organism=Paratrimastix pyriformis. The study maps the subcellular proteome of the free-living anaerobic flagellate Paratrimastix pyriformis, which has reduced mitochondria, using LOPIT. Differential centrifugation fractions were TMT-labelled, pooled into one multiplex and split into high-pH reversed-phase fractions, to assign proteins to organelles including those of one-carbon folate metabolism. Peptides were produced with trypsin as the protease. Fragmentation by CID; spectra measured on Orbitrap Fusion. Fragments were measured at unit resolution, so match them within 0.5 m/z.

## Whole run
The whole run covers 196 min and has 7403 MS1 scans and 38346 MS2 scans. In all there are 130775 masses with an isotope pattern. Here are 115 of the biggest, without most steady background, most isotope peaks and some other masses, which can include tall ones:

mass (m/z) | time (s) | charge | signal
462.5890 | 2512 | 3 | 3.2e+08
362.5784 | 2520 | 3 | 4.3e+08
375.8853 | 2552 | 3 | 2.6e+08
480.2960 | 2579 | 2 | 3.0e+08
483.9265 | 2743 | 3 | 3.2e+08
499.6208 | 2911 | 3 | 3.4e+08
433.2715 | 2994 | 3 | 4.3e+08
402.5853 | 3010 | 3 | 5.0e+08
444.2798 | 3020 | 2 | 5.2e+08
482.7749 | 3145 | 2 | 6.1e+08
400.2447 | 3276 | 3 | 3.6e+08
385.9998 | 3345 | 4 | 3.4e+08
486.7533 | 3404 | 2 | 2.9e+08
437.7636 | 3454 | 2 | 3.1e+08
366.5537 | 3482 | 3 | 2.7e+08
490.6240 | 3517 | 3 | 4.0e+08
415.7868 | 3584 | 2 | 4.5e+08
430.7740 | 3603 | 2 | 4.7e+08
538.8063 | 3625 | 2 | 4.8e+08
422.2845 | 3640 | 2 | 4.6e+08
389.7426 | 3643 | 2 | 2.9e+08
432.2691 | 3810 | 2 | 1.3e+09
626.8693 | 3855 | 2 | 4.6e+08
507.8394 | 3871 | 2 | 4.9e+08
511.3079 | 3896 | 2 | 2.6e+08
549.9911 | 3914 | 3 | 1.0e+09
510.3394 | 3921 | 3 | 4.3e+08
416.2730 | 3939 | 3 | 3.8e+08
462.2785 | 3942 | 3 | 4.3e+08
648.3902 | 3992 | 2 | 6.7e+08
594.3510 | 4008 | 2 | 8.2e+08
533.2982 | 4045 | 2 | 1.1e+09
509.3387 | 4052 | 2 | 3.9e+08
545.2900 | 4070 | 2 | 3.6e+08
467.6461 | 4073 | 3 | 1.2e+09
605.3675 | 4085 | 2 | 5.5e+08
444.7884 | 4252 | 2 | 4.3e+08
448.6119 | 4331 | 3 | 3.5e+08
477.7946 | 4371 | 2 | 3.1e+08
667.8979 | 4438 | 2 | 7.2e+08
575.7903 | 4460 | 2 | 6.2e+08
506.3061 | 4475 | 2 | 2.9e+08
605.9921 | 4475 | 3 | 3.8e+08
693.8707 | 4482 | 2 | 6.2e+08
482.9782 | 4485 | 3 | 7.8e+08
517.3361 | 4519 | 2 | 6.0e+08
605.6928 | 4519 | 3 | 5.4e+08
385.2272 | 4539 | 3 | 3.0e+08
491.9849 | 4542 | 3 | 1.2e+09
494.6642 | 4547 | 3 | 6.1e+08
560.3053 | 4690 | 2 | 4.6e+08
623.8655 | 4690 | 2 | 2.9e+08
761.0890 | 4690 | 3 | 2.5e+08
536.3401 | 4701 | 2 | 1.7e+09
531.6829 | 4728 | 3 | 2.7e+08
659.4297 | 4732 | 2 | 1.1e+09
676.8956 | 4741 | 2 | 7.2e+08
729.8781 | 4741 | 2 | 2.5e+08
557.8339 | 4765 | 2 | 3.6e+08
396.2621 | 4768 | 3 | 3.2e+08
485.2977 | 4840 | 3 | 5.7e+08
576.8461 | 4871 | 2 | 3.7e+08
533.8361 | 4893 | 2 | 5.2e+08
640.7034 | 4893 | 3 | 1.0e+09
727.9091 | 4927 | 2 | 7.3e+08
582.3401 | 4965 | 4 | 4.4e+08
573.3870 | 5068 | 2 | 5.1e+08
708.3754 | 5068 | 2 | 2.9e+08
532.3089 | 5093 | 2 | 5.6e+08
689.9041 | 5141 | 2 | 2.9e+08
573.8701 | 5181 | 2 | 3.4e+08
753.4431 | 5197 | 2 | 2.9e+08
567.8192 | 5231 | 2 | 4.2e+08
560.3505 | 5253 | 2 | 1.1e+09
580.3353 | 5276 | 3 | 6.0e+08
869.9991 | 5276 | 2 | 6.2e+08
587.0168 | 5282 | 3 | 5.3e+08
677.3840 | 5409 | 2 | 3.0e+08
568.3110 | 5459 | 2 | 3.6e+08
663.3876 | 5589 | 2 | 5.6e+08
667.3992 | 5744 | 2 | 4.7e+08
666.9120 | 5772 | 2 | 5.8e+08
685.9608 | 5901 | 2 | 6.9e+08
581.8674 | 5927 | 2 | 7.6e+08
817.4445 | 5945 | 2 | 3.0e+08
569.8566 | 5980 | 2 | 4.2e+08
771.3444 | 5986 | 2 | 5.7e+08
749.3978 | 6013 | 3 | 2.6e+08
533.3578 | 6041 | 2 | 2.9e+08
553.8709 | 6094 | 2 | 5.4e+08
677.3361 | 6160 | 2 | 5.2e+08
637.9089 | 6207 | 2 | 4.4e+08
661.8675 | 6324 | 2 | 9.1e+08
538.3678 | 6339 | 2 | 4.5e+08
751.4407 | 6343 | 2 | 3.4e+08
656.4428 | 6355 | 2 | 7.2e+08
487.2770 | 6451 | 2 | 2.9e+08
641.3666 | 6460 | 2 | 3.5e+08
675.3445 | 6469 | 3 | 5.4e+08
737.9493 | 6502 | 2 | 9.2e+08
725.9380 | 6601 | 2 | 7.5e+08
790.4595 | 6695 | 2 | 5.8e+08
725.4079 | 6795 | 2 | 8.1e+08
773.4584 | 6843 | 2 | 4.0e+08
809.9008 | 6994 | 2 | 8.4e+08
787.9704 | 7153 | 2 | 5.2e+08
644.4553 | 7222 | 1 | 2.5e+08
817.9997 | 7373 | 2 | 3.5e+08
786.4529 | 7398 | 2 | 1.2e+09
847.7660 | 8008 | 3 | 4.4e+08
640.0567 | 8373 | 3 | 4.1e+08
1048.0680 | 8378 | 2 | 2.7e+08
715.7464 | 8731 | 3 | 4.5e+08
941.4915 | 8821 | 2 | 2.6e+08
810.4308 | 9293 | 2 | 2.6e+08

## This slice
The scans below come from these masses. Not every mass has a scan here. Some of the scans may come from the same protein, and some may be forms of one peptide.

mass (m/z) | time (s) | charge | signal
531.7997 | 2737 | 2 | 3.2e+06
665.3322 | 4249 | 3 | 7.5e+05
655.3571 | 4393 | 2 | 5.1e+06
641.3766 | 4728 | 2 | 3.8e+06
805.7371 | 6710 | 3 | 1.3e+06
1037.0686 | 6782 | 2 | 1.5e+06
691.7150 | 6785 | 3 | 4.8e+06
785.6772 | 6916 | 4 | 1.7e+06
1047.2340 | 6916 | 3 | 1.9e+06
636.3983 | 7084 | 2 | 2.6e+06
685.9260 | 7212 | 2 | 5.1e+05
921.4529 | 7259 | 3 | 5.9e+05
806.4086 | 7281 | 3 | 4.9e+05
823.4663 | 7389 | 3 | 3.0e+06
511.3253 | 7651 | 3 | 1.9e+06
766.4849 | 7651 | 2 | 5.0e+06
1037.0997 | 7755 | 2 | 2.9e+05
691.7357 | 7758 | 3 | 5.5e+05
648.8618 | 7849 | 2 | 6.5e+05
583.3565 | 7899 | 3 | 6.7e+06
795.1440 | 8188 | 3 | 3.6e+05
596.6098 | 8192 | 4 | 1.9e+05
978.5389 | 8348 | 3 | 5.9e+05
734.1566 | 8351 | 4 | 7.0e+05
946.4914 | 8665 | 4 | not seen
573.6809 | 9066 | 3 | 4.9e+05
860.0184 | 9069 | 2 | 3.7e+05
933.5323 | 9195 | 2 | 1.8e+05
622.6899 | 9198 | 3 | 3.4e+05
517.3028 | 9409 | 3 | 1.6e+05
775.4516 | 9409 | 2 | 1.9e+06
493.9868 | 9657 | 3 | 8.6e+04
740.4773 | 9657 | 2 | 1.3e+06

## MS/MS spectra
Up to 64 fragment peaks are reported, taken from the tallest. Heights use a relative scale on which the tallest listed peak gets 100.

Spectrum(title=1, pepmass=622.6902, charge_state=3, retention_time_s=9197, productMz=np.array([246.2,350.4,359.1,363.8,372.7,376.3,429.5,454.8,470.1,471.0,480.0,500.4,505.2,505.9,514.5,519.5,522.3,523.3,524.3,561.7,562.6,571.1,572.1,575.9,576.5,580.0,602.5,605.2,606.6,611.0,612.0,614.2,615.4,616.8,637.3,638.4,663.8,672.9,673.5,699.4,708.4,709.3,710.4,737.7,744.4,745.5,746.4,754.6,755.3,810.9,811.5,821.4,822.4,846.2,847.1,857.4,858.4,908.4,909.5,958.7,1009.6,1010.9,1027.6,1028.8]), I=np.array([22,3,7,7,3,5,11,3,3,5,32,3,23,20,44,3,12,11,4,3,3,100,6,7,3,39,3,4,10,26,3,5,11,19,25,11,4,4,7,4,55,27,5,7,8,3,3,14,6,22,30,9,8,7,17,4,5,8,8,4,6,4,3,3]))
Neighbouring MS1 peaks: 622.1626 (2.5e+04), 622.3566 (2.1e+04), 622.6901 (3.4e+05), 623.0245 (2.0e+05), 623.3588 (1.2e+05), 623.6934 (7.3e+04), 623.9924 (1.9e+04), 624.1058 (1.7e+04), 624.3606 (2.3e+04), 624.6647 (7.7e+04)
Identified fragments: 246.2 [y2], 359.1 [y3], 454.8 [y8^2], 480.0 [b7^2], 505.2 [y9^2 or y4-NH3], 514.5 [b8-H2O^2], 522.3 [y4], 571.1 [b9-H2O^2], 580.0 [b9^2], 615.4 [b10^2], 616.8 [p-H2O^3], 637.3 [y5], 638.4 [y5 isotope], 672.9 [b11^2], 708.4 [y6], 709.3 [y6 isotope], 744.4 [b5], 754.6 [b12^2], 810.9 [b13^2], 821.4 [y7], 857.4 [b6], 908.4 [y8], 1009.6 [y9]
First choice: [TMT6plex]-TQLTALTSLADYLAR
Chance of being right: 99%

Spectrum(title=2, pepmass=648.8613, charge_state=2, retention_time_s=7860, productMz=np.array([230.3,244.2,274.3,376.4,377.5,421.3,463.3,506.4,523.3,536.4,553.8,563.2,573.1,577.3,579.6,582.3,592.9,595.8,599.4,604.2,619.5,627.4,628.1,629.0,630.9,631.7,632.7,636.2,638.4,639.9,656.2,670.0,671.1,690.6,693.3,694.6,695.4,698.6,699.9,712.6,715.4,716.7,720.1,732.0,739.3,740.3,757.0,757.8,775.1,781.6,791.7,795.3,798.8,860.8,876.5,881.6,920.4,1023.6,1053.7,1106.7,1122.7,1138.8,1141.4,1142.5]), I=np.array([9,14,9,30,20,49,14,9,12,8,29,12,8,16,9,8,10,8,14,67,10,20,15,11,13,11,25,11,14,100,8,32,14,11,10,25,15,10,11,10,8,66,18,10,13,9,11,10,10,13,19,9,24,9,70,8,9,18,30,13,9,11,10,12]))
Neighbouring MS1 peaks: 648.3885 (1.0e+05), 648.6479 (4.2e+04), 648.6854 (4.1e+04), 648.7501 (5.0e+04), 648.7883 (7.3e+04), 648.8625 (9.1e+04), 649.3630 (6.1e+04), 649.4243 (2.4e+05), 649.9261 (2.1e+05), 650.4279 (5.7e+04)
Identified fragments: 274.3 [y2], 421.3 [y3], 506.4 [b2], 536.4 [y4], 577.3 [b3], 639.9 [p-H2O^2], 690.6 [b4], 791.7 [y7], 876.5 [b6], 920.4 [y8], 1023.6 [b7], 1122.7 [b8]
First choice: [TMT6plex]-FEALADFVR
Chance of being right: 99%

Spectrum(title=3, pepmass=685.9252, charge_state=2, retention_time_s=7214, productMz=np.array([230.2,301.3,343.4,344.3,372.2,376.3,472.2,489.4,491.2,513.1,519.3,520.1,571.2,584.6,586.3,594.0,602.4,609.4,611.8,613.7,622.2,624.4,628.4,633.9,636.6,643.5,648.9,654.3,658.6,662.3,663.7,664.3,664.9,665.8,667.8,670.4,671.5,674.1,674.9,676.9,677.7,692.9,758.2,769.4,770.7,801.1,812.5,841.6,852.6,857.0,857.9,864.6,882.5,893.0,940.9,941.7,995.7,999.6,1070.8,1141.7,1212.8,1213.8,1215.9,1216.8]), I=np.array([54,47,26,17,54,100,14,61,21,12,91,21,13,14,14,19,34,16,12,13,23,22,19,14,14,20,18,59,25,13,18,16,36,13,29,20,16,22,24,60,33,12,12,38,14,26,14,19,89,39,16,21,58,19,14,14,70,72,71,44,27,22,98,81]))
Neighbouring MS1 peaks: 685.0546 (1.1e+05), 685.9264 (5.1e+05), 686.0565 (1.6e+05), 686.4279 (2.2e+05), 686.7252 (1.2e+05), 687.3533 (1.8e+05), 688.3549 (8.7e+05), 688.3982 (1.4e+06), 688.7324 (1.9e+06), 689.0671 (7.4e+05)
Identified fragments: 301.3 [b1], 372.2 [b2], 376.3 [y1], 489.4 [y2], 519.3 [b3], 520.1 [b3 isotope], 602.4 [y3], 664.3 [b4-H2O], 676.9 [p-H2O^2], 769.4 [b5], 852.6 [y5], 864.6 [b6-H2O], 882.5 [b6], 995.7 [b7], 999.6 [y6], 1070.8 [y7]
First choice: [TMT6plex]-AAFYSLLK[TMT6plex]
Chance of being right: 85%
Also possible: none of these [15%]

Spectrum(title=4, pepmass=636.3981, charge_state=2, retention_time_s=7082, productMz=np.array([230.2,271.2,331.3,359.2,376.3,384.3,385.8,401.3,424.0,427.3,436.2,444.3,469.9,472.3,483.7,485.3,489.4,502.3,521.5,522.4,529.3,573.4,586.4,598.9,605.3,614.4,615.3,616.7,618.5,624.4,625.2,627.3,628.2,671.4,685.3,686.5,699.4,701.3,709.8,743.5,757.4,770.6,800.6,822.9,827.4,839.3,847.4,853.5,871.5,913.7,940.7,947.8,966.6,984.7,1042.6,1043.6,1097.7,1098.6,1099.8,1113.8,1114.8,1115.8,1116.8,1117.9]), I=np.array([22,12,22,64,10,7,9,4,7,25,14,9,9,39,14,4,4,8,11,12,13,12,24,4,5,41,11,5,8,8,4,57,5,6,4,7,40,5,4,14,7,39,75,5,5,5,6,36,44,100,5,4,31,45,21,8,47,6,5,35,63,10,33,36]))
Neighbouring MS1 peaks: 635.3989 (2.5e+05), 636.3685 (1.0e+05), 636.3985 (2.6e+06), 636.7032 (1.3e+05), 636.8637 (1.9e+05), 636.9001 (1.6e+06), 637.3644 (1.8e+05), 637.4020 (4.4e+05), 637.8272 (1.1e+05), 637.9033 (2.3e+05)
Identified fragments: 271.2 [y2-NH3], 331.3 [a1], 359.2 [b1], 384.3 [y3-NH3], 401.3 [y3], 444.3 [a2], 472.3 [b2], 485.3 [y4-NH3], 502.3 [y4], 529.3 [b3], 573.4 [y5], 586.4 [b4], 627.3 [p-H2O^2], 671.4 [a5], 686.5 [y6], 699.4 [b5], 743.5 [y7], 770.6 [b6], 800.6 [y8], 871.5 [b7], 913.7 [y9], 966.6 [b8-H2O], 984.7 [b8], 1097.7 [b9], 1098.6 [b9 isotope]
First choice: [TMT6plex]-ELGGLATLIR
Chance of being right: 99%

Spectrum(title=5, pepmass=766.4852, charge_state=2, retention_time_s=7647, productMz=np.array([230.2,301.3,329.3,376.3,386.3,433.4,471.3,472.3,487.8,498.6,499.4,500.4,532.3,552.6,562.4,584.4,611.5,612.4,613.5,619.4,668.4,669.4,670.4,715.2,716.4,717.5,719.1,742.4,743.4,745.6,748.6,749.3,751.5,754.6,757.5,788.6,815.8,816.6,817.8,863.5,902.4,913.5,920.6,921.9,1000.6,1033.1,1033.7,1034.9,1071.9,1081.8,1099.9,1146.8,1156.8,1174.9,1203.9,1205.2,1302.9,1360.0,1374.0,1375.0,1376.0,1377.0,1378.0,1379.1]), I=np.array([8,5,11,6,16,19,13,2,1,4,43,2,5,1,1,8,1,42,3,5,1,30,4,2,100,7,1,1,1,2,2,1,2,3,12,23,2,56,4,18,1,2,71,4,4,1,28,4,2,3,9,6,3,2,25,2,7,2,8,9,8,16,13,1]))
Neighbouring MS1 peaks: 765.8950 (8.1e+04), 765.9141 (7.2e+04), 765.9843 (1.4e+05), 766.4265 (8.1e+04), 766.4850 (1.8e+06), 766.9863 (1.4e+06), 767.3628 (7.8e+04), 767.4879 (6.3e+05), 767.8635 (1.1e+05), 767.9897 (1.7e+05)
Identified fragments: 301.3 [a1], 329.3 [b1], 376.3 [y1], 386.3 [b2], 433.4 [y2], 471.3 [a3], 499.4 [b3], 500.4 [b3 isotope], 532.3 [y3], 584.4 [a4], 612.4 [b4], 613.5 [b4 isotope], 619.4 [y4], 669.4 [b5], 670.4 [b5 isotope], 716.4 [y5], 717.5 [y5 isotope], 757.5 [p-H2O^2], 788.6 [a6], 816.6 [b6], 863.5 [y6], 920.6 [y7], 1000.6 [b8], 1033.7 [y8], 1034.9 [y8 isotope], 1081.8 [b9-H2O], 1099.9 [b9], 1146.8 [y9], 1156.8 [b10], 1203.9 [y10]
First choice: [TMT6plex]-VGLIGFPSVGK[TMT6plex]
Chance of being right: 99%

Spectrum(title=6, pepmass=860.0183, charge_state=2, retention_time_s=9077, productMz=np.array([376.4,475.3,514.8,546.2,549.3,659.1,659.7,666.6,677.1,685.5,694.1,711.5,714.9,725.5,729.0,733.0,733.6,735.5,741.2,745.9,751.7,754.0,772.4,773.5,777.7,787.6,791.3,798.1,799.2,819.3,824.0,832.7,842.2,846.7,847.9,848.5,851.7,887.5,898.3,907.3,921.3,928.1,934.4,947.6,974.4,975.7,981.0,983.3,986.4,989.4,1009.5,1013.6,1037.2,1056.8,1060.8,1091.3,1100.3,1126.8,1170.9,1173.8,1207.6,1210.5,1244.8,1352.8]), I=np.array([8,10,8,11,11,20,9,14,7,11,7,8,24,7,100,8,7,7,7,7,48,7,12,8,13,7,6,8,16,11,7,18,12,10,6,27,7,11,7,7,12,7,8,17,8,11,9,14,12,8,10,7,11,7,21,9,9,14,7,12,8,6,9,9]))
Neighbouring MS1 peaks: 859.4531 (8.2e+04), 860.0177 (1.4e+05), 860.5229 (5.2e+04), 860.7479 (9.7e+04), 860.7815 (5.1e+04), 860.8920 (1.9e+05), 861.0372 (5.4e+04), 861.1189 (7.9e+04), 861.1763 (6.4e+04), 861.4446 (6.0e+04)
Identified fragments: 475.3 [b2], 546.2 [b3], 729.0 [b9^2], 733.6 [y4], 772.4 [b5], 773.5 [b5 isotope], 777.7 [b10^2], 832.7 [y5], 887.5 [b6], 947.6 [y6], 986.4 [b7], 1060.8 [y7], 1173.8 [y8], 1244.8 [y9]
First choice: [TMT6plex]-NMALIDVIK[TMT6plex]PF
Chance of being right: 99%

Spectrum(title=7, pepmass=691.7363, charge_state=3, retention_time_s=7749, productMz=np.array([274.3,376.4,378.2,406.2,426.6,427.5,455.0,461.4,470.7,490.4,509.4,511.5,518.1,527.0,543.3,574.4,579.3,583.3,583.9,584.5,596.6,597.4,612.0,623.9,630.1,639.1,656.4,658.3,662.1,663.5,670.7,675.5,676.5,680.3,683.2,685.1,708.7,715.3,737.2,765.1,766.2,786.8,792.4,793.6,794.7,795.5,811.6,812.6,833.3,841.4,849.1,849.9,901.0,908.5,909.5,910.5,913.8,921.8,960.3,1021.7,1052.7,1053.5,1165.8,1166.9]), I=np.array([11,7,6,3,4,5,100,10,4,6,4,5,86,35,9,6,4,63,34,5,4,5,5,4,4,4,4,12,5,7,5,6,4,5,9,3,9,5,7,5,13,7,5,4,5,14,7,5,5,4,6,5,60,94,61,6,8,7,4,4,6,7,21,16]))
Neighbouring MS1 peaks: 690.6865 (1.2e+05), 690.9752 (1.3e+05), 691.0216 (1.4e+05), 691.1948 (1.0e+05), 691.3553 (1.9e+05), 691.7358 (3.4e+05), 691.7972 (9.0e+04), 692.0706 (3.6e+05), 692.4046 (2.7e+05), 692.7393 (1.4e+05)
Identified fragments: 274.3 [y2], 455.0 [y9^2], 511.5 [y10^2], 527.0 [b8^2], 583.3 [b9^2], 658.3 [b4], 708.7 [y14^2], 765.1 [y15^2], 811.6 [y8], 812.6 [y8 isotope], 908.5 [y9], 909.5 [y9 isotope], 1021.7 [y10], 1052.7 [b8], 1165.8 [b9], 1166.9 [b9 isotope]
First choice: [TMT6plex]-LSDLPPSLLPPQAGSPVR
Chance of being right: 90%

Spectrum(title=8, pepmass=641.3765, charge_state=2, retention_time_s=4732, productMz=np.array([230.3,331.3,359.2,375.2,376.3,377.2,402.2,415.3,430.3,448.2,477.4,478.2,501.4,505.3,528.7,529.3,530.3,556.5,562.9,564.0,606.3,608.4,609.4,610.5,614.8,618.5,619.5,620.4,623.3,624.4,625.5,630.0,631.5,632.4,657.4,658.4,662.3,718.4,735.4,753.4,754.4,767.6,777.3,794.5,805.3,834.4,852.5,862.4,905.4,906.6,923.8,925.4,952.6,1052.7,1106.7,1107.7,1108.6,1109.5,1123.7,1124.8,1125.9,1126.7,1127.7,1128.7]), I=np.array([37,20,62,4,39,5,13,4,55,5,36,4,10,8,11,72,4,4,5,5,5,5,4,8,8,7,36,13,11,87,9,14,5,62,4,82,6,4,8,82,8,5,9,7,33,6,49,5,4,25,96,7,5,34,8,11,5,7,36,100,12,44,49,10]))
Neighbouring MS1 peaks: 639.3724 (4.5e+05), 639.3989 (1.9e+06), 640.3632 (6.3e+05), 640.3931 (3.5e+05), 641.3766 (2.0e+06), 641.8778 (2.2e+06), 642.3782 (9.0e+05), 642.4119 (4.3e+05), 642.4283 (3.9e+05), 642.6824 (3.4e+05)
Identified fragments: 331.3 [a1], 359.2 [b1], 376.3 [y1], 402.2 [a2], 430.3 [b2], 477.4 [y2], 478.2 [y2 isotope], 501.4 [a3], 529.3 [b3], 530.3 [b3 isotope], 606.3 [y3-H2O], 624.4 [y3], 625.5 [y3 isotope], 632.4 [p-H2O^2], 658.4 [b4], 735.4 [y4-H2O], 753.4 [y4], 754.4 [y4 isotope], 805.3 [b5], 852.5 [y5], 906.6 [b6 or y6-NH3]
First choice: [TMT6plex]-EAVEFTK[TMT6plex]
Chance of being right: 99%

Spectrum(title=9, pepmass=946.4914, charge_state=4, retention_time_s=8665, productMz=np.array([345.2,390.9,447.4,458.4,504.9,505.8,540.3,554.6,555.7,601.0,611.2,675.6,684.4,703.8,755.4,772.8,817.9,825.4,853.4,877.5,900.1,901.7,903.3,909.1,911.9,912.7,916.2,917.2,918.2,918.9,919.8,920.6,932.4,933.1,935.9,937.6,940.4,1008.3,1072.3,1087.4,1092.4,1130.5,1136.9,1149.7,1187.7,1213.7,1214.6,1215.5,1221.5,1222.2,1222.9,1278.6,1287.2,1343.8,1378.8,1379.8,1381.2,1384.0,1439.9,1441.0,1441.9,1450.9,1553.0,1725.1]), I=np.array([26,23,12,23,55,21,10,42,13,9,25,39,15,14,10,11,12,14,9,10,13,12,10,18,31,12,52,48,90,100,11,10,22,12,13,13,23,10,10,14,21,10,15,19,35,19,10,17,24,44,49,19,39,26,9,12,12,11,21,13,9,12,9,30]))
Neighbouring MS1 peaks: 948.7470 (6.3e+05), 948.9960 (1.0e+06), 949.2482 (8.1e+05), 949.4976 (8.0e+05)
Identified fragments: none
First choice: no peptide assigned

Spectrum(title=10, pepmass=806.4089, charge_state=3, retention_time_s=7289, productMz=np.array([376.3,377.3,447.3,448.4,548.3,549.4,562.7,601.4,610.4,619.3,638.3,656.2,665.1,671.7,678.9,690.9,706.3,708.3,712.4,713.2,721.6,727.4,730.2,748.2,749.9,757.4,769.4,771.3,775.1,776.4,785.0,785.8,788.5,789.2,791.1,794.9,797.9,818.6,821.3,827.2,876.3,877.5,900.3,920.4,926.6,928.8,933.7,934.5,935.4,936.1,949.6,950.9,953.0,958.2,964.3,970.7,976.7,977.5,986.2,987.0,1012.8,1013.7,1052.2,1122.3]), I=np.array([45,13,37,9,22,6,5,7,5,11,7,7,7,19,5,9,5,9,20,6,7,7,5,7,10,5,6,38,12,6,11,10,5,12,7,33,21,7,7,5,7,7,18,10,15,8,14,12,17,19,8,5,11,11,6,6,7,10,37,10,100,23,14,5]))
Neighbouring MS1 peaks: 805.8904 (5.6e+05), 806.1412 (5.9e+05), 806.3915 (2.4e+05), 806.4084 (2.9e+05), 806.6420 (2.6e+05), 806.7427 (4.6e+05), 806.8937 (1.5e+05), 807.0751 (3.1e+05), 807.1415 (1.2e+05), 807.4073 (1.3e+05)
Identified fragments: 376.3 [y1], 377.3 [y1 isotope], 447.3 [y2], 448.4 [y2 isotope], 548.3 [y3], 549.4 [y3 isotope], 619.3 [b3 or y4], 712.4 [b11-H2O^2], 771.3 [b12^2], 821.3 [b5], 877.5 [y6], 900.3 [y15^2 or b14^2], 926.6 [b15-H2O^2], 935.4 [b15^2], 976.7 [y7], 986.2 [b16^2], 1012.8 [b17-H2O^2]
First choice: [TMT6plex]-QC[Carbamidomethyl]TMASFDGTLVEEATAK[TMT6plex]
Chance of being right: 99%

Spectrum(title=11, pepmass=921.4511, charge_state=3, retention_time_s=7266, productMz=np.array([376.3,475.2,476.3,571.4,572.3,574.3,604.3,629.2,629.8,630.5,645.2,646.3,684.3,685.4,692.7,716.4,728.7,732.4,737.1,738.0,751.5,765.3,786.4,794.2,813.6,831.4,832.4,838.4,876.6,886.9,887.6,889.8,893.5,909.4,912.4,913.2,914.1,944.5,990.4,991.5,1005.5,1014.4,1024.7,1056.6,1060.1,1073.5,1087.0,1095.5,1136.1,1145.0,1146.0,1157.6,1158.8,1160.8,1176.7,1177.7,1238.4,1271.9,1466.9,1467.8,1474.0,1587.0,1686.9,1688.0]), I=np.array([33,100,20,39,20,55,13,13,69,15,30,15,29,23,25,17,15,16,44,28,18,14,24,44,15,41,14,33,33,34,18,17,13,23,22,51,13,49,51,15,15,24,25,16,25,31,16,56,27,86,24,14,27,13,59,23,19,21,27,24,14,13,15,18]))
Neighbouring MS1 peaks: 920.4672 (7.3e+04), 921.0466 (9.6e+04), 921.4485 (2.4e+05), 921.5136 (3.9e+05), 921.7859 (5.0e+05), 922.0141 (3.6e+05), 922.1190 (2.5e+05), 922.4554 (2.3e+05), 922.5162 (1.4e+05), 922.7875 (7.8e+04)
Identified fragments: 475.2 [y4], 476.3 [y4 isotope], 574.3 [y5], 645.2 [y6], 646.3 [y6 isotope], 716.4 [y7], 732.4 [b5], 737.1 [b13^2], 794.2 [b14^2], 831.4 [b6], 832.4 [b6 isotope], 876.6 [y8], 886.9 [b15^2], 944.5 [b7], 990.4 [y9], 991.5 [y9 isotope], 1056.6 [b8-NH3], 1073.5 [b8], 1095.5 [b19^2], 1145.0 [b20^2]
First choice: [TMT6plex]-STNEAVLENASGALWNC[Carbamidomethyl]AAVGENR
Chance of being right: 99%

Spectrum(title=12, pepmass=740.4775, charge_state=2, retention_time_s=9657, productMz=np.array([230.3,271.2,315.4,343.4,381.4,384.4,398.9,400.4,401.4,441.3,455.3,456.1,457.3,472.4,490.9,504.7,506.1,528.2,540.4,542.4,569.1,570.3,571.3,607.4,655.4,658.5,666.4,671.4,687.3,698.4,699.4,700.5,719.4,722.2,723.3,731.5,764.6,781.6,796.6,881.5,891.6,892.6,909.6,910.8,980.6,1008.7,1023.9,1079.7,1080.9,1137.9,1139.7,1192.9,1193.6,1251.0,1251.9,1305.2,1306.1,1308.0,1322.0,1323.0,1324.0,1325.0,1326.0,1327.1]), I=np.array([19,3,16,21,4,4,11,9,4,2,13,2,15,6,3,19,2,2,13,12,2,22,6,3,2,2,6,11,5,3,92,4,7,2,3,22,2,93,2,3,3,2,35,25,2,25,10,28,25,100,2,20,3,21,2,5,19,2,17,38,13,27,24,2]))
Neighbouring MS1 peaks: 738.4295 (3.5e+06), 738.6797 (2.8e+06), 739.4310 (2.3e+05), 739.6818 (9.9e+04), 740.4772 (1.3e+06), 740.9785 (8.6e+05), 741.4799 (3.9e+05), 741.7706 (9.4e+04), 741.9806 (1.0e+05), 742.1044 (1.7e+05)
Identified fragments: 271.2 [y2-NH3], 315.4 [a1], 343.4 [b1], 384.4 [y3-NH3], 400.4 [b2], 455.3 [y4-NH3], 457.3 [b3], 472.4 [y4], 542.4 [a4], 570.3 [b4], 671.4 [a5], 699.4 [b5], 700.5 [b5 isotope], 731.5 [p-H2O^2], 764.6 [y7-NH3], 781.6 [y7], 796.6 [b6], 891.6 [b7-H2O], 909.6 [b7], 1008.7 [b8], 1023.9 [y9], 1079.7 [b9], 1137.9 [y11], 1192.9 [b10], 1306.1 [b11]
First choice: [TMT6plex]-LGGLEPLVALLR
Chance of being right: 99%

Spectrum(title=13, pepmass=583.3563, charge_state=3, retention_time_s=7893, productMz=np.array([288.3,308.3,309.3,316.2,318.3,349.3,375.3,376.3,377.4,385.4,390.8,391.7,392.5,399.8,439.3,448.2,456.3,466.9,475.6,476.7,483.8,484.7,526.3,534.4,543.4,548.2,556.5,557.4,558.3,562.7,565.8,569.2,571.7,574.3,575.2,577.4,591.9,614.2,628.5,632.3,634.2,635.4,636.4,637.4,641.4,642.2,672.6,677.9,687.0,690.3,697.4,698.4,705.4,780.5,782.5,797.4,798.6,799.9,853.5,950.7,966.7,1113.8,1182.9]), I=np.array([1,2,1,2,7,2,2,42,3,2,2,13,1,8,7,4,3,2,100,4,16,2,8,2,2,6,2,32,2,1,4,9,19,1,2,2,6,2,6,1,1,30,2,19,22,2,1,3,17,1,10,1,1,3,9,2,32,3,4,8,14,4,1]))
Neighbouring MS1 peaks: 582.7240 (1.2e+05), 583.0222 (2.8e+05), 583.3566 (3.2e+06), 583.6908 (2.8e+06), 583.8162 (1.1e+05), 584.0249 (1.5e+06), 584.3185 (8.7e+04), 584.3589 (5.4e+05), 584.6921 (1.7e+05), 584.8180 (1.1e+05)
Identified fragments: 318.3 [y3^2], 376.3 [y1], 377.4 [y1 isotope], 390.8 [b5-H2O^2], 391.7 [y4^2], 399.8 [b5^2], 456.3 [b2], 475.6 [y2 or y6^2], 483.8 [b7^2], 526.3 [y7^2], 557.4 [b8^2], 569.2 [b3], 628.5 [b9-H2O^2], 635.4 [y3], 636.4 [y3 isotope], 637.4 [b9^2], 687.0 [b10^2], 697.4 [b4], 698.4 [b4 isotope], 780.5 [b5-H2O], 782.5 [y4], 798.6 [b5], 853.5 [y5], 950.7 [y6], 966.7 [b7], 1113.8 [b8]
First choice: [TMT6plex]-LLIQTPAFC[Carbamidomethyl]VK[TMT6plex]
Chance of being right: 99%

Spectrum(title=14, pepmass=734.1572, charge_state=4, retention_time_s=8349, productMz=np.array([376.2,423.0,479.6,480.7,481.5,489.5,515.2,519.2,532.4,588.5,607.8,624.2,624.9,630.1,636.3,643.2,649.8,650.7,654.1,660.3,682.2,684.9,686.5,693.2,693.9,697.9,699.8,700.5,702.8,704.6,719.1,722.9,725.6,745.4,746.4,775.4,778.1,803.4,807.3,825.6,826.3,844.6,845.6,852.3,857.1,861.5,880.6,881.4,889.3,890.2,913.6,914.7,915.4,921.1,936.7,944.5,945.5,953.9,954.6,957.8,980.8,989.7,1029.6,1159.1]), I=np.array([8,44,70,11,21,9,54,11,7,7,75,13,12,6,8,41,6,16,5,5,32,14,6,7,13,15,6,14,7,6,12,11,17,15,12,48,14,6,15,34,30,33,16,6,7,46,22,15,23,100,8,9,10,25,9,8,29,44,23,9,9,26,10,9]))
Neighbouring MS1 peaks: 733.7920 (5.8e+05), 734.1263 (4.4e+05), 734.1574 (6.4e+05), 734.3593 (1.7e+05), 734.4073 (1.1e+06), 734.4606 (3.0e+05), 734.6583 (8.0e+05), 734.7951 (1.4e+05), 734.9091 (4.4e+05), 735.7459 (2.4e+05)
Identified fragments: 423.0 [b6^2], 519.2 [b3], 532.4 [y2], 588.5 [a4], 636.3 [y16^3], 682.2 [y10^2], 693.9 [b12^2], 700.5 [y4-H2O], 745.4 [b5], 775.4 [y12^2], 825.6 [y13^2], 844.6 [b6], 845.6 [b6 isotope], 889.3 [y15^2], 953.9 [y16^2]
First choice: [TMT6plex]-AAFPEVLAQGATSVDALTDEVSK[TMT6plex]R
Chance of being right: 99%

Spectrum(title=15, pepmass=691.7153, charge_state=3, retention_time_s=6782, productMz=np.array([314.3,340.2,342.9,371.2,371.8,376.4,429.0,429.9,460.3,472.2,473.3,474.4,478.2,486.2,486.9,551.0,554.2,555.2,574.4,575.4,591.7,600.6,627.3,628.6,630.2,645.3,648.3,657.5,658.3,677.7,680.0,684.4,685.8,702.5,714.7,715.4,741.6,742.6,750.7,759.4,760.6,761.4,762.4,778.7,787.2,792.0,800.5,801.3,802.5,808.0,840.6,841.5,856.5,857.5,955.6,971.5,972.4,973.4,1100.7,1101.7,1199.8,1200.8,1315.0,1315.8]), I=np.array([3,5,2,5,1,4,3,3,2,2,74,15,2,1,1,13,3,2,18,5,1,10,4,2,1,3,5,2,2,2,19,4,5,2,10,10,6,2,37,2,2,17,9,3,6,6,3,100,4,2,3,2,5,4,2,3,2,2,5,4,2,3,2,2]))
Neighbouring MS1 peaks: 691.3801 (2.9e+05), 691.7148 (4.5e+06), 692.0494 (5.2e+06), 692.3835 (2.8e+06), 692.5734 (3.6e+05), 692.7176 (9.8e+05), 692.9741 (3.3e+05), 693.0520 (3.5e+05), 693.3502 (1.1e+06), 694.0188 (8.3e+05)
Identified fragments: 376.4 [y1], 460.3 [b2], 473.3 [y2], 474.4 [y2 isotope], 478.2 [y8-H2O^2], 551.0 [b8^2], 574.4 [y3], 575.4 [y3 isotope], 600.6 [b9^2], 645.3 [y4], 684.4 [y5-H2O], 702.5 [y5], 714.7 [b12^2], 750.7 [b13^2], 759.4 [y6], 761.4 [b5], 762.4 [b5 isotope], 792.0 [b14-H2O^2], 801.3 [b14^2], 856.5 [y7-H2O], 971.5 [b7], 1100.7 [b8], 1101.7 [b8 isotope]
First choice: [TMT6plex]-TEGPFPLEVDGGATPK[TMT6plex]
Chance of being right: 99%

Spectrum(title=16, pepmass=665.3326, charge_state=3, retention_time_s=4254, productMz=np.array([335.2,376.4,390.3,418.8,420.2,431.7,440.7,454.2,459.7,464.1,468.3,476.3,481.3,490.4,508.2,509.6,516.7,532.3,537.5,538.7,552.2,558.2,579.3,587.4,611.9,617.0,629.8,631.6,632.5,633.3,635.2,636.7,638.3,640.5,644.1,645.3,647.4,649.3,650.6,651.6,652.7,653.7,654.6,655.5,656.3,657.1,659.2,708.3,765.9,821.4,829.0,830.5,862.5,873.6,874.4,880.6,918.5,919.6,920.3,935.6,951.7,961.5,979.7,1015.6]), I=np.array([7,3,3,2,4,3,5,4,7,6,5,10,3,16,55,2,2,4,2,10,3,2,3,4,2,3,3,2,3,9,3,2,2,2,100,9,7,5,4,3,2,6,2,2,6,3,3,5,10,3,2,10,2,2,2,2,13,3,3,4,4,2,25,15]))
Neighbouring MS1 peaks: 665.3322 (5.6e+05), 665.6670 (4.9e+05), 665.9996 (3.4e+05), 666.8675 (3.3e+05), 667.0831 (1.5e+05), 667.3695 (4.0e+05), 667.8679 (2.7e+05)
Identified fragments: 335.2 [y2], 459.7 [y7^2], 464.1 [y3], 490.4 [b6^2], 508.2 [y8^2], 538.7 [b7^2], 579.3 [y4], 633.3 [b3-NH3], 644.1 [b9^2], 708.3 [y5], 765.9 [b11^2], 821.4 [y6], 830.5 [b12^2], 862.5 [b5-H2O], 880.6 [b5], 918.5 [y7], 919.6 [y7 isotope], 979.7 [b6], 1015.6 [y8]
First choice: [TMT6plex]-RYTETVPPLEDEC[Carbamidomethyl]R
Chance of being right: 99%

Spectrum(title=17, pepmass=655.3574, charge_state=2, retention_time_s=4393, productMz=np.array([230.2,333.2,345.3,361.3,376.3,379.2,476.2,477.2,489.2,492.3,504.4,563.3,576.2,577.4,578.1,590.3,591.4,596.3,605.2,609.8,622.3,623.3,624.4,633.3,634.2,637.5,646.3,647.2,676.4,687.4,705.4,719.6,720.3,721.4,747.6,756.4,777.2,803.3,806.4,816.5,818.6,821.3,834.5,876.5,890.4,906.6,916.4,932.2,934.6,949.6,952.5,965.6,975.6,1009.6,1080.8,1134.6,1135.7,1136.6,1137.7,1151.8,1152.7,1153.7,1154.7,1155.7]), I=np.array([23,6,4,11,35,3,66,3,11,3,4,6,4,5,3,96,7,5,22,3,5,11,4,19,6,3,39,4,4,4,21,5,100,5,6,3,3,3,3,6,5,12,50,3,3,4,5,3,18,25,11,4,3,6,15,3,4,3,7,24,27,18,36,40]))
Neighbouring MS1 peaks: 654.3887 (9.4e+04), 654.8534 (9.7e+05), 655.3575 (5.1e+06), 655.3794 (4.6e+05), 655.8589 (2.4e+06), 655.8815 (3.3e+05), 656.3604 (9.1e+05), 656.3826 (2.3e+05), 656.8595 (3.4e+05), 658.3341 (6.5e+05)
Identified fragments: 333.2 [a1], 361.3 [b1], 376.3 [y1], 476.2 [b2], 477.2 [b2 isotope], 489.2 [y2], 577.4 [a3], 590.3 [y3], 591.4 [y3 isotope], 605.2 [b3], 646.3 [p-H2O^2], 687.4 [y4-H2O], 705.4 [y4], 720.3 [b4], 721.4 [b4 isotope], 803.3 [b5-H2O], 816.5 [y5-H2O], 821.3 [b5], 834.5 [y5], 916.4 [b6-H2O], 934.6 [b6], 949.6 [y6]
First choice: [TMT6plex]-MDEDTIK[TMT6plex]
Chance of being right: 99%

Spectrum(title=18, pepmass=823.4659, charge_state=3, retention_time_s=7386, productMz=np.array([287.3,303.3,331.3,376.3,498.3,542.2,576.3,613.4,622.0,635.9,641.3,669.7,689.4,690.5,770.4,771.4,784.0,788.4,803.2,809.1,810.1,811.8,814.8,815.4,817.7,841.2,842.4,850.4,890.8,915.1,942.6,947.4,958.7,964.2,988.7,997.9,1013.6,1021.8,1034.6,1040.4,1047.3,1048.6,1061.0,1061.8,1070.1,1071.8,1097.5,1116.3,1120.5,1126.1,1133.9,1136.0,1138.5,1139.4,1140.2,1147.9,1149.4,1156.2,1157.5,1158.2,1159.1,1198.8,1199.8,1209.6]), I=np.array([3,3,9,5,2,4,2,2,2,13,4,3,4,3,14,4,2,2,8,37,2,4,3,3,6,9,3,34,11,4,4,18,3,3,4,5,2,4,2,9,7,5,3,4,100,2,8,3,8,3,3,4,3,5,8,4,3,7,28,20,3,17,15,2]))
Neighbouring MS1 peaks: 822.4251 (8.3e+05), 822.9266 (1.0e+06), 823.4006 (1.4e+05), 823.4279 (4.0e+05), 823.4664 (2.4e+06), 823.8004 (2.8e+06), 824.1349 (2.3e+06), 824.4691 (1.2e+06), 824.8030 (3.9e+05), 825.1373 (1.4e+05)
Identified fragments: 303.3 [a1], 331.3 [b1], 576.3 [y4], 635.9 [b10^2], 641.3 [b4], 689.4 [y5], 770.4 [b5], 788.4 [y6], 841.2 [b14^2 or y15-H2O^2], 850.4 [y15^2], 890.8 [b15^2], 942.6 [b7], 947.4 [b16^2], 964.2 [y17^2], 988.7 [y8], 1013.6 [b8], 1040.4 [b17^2], 1147.9 [b19^2], 1198.8 [y10], 1199.8 [y10 isotope]
First choice: [TMT6plex]-TPNVEATATRPLSLVLWNTR
Chance of being right: 99%

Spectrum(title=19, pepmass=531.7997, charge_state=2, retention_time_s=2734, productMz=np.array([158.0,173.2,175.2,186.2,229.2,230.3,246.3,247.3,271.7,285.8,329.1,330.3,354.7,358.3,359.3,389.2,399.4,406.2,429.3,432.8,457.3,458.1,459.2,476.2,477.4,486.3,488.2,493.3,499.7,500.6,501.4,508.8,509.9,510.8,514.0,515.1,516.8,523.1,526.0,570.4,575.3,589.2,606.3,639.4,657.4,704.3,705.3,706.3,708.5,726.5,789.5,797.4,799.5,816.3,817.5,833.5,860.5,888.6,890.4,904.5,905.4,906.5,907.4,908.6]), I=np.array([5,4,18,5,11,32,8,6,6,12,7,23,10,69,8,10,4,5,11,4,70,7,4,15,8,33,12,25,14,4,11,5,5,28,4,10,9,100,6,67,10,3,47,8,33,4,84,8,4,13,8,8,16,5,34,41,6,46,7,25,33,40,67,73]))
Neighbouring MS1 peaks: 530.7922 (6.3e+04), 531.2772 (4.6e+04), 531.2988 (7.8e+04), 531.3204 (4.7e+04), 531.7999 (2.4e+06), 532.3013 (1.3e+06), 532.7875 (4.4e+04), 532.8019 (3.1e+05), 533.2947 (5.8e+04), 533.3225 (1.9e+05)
Identified fragments: 158.0 [y1-NH3], 175.2 [y1], 229.2 [y2-NH3], 246.3 [y2], 330.3 [a1], 358.3 [b1], 359.3 [b1 isotope], 389.2 [y3-NH3], 406.2 [y3], 429.3 [a2], 457.3 [b2], 458.1 [b2 isotope], 476.2 [y4-NH3], 493.3 [y4], 523.1 [p-H2O^2], 570.4 [b3], 606.3 [y5], 639.4 [b4-H2O], 657.4 [b4], 705.3 [y6], 706.3 [y6 isotope], 789.5 [a5], 799.5 [b5-H2O], 817.5 [b5], 860.5 [a6], 888.6 [b6]
First choice: [TMT6plex]-QVISC[Carbamidomethyl]AR
Chance of being right: 99%

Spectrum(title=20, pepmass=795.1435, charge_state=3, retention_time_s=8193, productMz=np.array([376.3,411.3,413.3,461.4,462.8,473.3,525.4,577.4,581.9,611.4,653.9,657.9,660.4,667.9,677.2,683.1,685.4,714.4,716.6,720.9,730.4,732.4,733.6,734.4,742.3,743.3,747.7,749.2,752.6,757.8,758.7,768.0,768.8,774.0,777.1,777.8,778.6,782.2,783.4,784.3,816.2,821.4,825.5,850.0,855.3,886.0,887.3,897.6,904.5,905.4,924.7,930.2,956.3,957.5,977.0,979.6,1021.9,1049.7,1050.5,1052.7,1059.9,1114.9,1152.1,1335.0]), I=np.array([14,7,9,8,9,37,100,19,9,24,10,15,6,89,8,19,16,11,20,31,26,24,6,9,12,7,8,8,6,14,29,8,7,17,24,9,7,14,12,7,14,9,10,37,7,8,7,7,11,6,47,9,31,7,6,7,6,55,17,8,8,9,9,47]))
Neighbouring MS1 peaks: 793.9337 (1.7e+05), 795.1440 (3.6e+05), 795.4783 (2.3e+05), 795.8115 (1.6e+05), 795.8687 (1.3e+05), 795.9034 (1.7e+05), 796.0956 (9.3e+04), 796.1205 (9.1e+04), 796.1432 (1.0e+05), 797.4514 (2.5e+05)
Identified fragments: 376.3 [y1], 413.3 [b5^2], 462.8 [b6^2], 473.3 [y2], 525.4 [y8^2], 581.9 [y9^2], 611.4 [b9^2], 660.4 [a4], 667.9 [b10^2], 685.4 [y4], 716.6 [b11^2], 730.4 [y12^2], 742.3 [y5], 743.3 [y5 isotope], 821.4 [b13^2], 825.5 [b5], 850.0 [b14^2], 924.7 [b6], 956.3 [b16^2], 1021.9 [b7], 1049.7 [y8], 1050.5 [y8 isotope], 1335.0 [b10]
First choice: [TMT6plex]-VFLVHVPAELPPLGPDPK[TMT6plex]
Chance of being right: 99%

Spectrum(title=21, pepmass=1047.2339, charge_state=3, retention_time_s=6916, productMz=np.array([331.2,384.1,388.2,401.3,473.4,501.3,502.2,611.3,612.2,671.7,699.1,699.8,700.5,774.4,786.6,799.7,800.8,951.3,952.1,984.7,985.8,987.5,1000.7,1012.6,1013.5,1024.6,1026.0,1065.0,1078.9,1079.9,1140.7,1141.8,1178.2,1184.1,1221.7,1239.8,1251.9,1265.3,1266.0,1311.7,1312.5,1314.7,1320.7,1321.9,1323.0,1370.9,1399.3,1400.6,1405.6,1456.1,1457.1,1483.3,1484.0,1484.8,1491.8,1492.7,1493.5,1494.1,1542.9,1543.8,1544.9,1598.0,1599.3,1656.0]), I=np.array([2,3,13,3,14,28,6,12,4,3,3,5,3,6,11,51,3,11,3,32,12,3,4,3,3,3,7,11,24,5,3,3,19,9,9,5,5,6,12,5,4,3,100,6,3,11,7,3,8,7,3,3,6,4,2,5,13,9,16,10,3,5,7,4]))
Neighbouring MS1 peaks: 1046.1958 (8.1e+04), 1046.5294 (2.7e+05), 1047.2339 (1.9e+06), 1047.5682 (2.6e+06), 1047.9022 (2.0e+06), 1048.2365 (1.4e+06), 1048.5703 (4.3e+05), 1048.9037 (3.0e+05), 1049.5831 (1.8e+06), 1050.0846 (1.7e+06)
Identified fragments: 331.2 [b1], 388.2 [b2], 401.3 [y3], 473.4 [a3], 501.3 [b3], 502.2 [b3 isotope], 611.3 [y5], 612.2 [y5 isotope], 774.4 [y6], 786.6 [b6], 799.7 [y12^2], 951.3 [y15^2], 984.7 [y8], 985.8 [y8 isotope], 1000.7 [y16^2], 1012.6 [b8], 1065.0 [y17^2], 1078.9 [b17^2], 1140.7 [b9], 1184.1 [b19^2], 1239.8 [b10], 1265.3 [b20^2], 1405.6 [y24^2], 1542.9 [b13], 1543.8 [b13 isotope], 1598.0 [y12]
First choice: [TMT6plex]-TGIPTSPEQVGMDAQGK[TMT6plex]PLYPLPER
Chance of being right: 99%

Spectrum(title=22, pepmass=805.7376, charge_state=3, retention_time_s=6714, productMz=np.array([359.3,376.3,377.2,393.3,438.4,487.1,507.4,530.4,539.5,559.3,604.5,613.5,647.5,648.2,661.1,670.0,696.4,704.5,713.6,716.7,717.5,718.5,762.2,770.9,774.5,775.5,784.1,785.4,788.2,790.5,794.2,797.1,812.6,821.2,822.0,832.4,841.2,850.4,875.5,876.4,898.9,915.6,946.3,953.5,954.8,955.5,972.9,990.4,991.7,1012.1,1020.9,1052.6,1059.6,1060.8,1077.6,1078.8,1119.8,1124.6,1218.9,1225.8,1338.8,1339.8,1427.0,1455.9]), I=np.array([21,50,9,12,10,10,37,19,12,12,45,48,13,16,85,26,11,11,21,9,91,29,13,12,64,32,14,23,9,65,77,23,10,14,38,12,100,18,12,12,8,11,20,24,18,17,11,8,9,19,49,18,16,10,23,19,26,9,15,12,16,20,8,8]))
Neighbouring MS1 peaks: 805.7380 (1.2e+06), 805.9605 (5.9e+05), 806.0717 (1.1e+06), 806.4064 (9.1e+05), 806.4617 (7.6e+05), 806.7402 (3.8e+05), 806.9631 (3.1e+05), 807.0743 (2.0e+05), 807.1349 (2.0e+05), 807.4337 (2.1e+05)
Identified fragments: 359.3 [y1-NH3 or y4^2], 376.3 [y1], 377.2 [y1 isotope], 438.4 [y6^2], 507.4 [y2], 539.5 [y8^2], 604.5 [b9-H2O^2], 613.5 [b9^2], 661.1 [b10-H2O^2], 670.0 [b10^2], 704.5 [b11-H2O^2], 713.6 [b11^2], 717.5 [y4], 718.5 [y4 isotope], 770.9 [b12^2], 774.5 [y5], 775.5 [y5 isotope], 790.5 [b5], 812.6 [b13-H2O^2], 841.2 [b14-H2O^2], 875.5 [y6], 953.5 [b6], 1020.9 [b17^2], 1059.6 [y8-H2O], 1077.6 [y8], 1078.8 [y8 isotope], 1124.6 [b8], 1338.8 [b10]
First choice: [TMT6plex]-GQMDEYGNTLSDTGPLMK[TMT6plex]
Chance of being right: 99%

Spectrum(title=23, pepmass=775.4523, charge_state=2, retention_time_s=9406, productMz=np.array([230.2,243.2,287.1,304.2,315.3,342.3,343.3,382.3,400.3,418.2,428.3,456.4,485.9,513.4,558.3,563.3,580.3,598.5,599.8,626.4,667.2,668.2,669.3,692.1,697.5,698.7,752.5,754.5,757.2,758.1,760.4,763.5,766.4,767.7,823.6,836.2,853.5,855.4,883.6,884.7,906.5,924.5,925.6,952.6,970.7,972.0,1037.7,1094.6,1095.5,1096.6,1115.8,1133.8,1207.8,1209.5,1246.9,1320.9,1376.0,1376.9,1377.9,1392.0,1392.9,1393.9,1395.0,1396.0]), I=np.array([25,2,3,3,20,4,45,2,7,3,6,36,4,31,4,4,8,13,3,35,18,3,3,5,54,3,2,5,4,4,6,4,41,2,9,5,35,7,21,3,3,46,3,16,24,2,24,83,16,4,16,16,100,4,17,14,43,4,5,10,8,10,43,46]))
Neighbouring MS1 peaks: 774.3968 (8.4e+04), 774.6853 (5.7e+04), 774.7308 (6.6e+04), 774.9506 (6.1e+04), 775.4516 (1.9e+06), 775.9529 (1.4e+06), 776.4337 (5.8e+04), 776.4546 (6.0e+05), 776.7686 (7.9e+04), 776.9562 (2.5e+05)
Identified fragments: 287.1 [y2-NH3], 304.2 [y2], 315.3 [a1], 343.3 [b1], 400.3 [y3-NH3], 428.3 [a2], 456.4 [b2], 513.4 [b3], 563.3 [y4-NH3], 580.3 [y4], 598.5 [a4], 626.4 [b4], 667.2 [y5], 668.2 [y5 isotope], 697.5 [b5], 698.7 [b5 isotope], 766.4 [p-H2O^2], 853.5 [y6], 883.6 [b6], 884.7 [b6 isotope], 906.5 [y7-H2O], 924.5 [y7], 925.6 [y7 isotope], 952.6 [b7-H2O], 970.7 [b7], 1037.7 [y8], 1094.6 [y9], 1095.5 [y9 isotope], 1115.8 [b8-H2O], 1133.8 [b8], 1207.8 [y10], 1246.9 [b9], 1376.0 [b10], 1376.9 [b10 isotope]
First choice: [TMT6plex]-LLGLAWSYLER
Chance of being right: 99%

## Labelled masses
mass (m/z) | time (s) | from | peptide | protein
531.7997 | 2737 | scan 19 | [TMT6plex]-QVISC[Carbamidomethyl]AR | Developmentally-regulated G-protein 3 (A0ABQ8U8H5)
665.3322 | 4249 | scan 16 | [TMT6plex]-RYTETVPPLEDEC[Carbamidomethyl]R | Uncharacterized protein (A0ABQ8UBK2)
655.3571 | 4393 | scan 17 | [TMT6plex]-MDEDTIK[TMT6plex] | Developmentally-regulated G-protein 3 (A0ABQ8U8H5)
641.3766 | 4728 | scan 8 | [TMT6plex]-EAVEFTK[TMT6plex] | Vacuolar protein 8 (A0ABQ8UMI9)
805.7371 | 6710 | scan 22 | [TMT6plex]-GQMDEYGNTLSDTGPLMK[TMT6plex] | Intraflagellar transport protein 57 (A0ABQ8UKD1)
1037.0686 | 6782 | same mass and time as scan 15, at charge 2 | [TMT6plex]-TEGPFPLEVDGGATPK[TMT6plex] | Uncharacterized protein (A0ABQ8UBK2)
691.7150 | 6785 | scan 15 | [TMT6plex]-TEGPFPLEVDGGATPK[TMT6plex] | Uncharacterized protein (A0ABQ8UBK2)
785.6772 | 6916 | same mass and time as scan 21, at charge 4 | [TMT6plex]-TGIPTSPEQVGMDAQGK[TMT6plex]PLYPLPER | Uncharacterized protein (A0ABQ8UBK2)
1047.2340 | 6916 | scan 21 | [TMT6plex]-TGIPTSPEQVGMDAQGK[TMT6plex]PLYPLPER | Uncharacterized protein (A0ABQ8UBK2)
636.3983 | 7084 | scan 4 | [TMT6plex]-ELGGLATLIR | Vacuolar protein 8 (A0ABQ8UMI9)
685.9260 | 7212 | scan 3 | [TMT6plex]-AAFYSLLK[TMT6plex] | DNA-dependent protein kinase catalytic subunit (A0ABQ8UT79)
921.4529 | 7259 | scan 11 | [TMT6plex]-STNEAVLENASGALWNC[Carbamidomethyl]AAVGENR | Vacuolar protein 8 (A0ABQ8UMI9)
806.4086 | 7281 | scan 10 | [TMT6plex]-QC[Carbamidomethyl]TMASFDGTLVEEATAK[TMT6plex] | Vacuolar protein 8 (A0ABQ8UMI9)
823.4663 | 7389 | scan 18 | [TMT6plex]-TPNVEATATRPLSLVLWNTR | Uncharacterized protein (A0ABQ8UBK2)
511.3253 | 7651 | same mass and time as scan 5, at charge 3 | [TMT6plex]-VGLIGFPSVGK[TMT6plex] | Developmentally-regulated G-protein 3 (A0ABQ8U8H5)
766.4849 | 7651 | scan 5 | [TMT6plex]-VGLIGFPSVGK[TMT6plex] | Developmentally-regulated G-protein 3 (A0ABQ8U8H5)
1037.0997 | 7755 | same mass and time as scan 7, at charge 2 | [TMT6plex]-LSDLPPSLLPPQAGSPVR | Intraflagellar transport protein 57 (A0ABQ8UKD1)
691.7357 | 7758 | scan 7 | [TMT6plex]-LSDLPPSLLPPQAGSPVR | Intraflagellar transport protein 57 (A0ABQ8UKD1)
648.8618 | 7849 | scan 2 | [TMT6plex]-FEALADFVR | DNA-dependent protein kinase catalytic subunit (A0ABQ8UT79)
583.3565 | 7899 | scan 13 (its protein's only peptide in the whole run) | [TMT6plex]-LLIQTPAFC[Carbamidomethyl]VK[TMT6plex] | Proteasome subunit beta (A0ABQ8UAQ3) (rests on one peptide)
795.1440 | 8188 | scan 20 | [TMT6plex]-VFLVHVPAELPPLGPDPK[TMT6plex] | DNA-dependent protein kinase catalytic subunit (A0ABQ8UT79)
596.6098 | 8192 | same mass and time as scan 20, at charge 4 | [TMT6plex]-VFLVHVPAELPPLGPDPK[TMT6plex] | DNA-dependent protein kinase catalytic subunit (A0ABQ8UT79)
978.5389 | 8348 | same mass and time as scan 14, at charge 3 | [TMT6plex]-AAFPEVLAQGATSVDALTDEVSK[TMT6plex]R | Uncharacterized protein (A0ABQ8UBK2)
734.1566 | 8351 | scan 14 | [TMT6plex]-AAFPEVLAQGATSVDALTDEVSK[TMT6plex]R | Uncharacterized protein (A0ABQ8UBK2)
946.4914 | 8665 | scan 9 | not assigned | -
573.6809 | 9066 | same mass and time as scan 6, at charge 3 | [TMT6plex]-NMALIDVIK[TMT6plex]PF | Vacuolar protein 8 (A0ABQ8UMI9)
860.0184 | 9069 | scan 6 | [TMT6plex]-NMALIDVIK[TMT6plex]PF | Vacuolar protein 8 (A0ABQ8UMI9)
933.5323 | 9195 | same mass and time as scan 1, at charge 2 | [TMT6plex]-TQLTALTSLADYLAR | DNA-dependent protein kinase catalytic subunit (A0ABQ8UT79)
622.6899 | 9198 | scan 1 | [TMT6plex]-TQLTALTSLADYLAR | DNA-dependent protein kinase catalytic subunit (A0ABQ8UT79)
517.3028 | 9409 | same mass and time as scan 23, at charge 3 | [TMT6plex]-LLGLAWSYLER | Uncharacterized protein (A0ABQ8UBK2)
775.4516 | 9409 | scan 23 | [TMT6plex]-LLGLAWSYLER | Uncharacterized protein (A0ABQ8UBK2)
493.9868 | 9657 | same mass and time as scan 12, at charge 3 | [TMT6plex]-LGGLEPLVALLR | Vacuolar protein 8 (A0ABQ8UMI9)
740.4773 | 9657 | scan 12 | [TMT6plex]-LGGLEPLVALLR | Vacuolar protein 8 (A0ABQ8UMI9)

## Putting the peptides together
- Scans 1, 2, 3 and 20: 4 peptides of DNA-dependent protein kinase catalytic subunit (PAPYR_1873, A0ABQ8UT79). These scans cover residues 75-92, 1105-1112, 1710-1718 and 1980-1994 of its 2878 residues.
- Scans 4, 6, 8, 10, 11 and 12: 6 peptides of Vacuolar protein 8 (PAPYR_4553, A0ABQ8UMI9). These scans cover residues 115-139, 435-444, 509-532, 538-549 and 817-827 of its 940 residues.
- Scans 5, 17 and 19: 3 peptides of Developmentally-regulated G-protein 3 (PAPYR_10559, A0ABQ8U8H5). These scans cover residues 68-78, 135-141 and 201-207 of its 369 residues.
- Scans 7 and 22: 2 peptides of Intraflagellar transport protein 57 (PAPYR_6447, A0ABQ8UKD1). These scans cover residues 249-266 and 416-433 of its 569 residues.
- Scans 14, 15, 16, 18, 21 and 23: 6 peptides of Uncharacterized protein (PAPYR_7973, A0ABQ8UBK2). These scans cover residues 204-219, 337-356, 485-509, 530-566 and 580-590 of its 643 residues.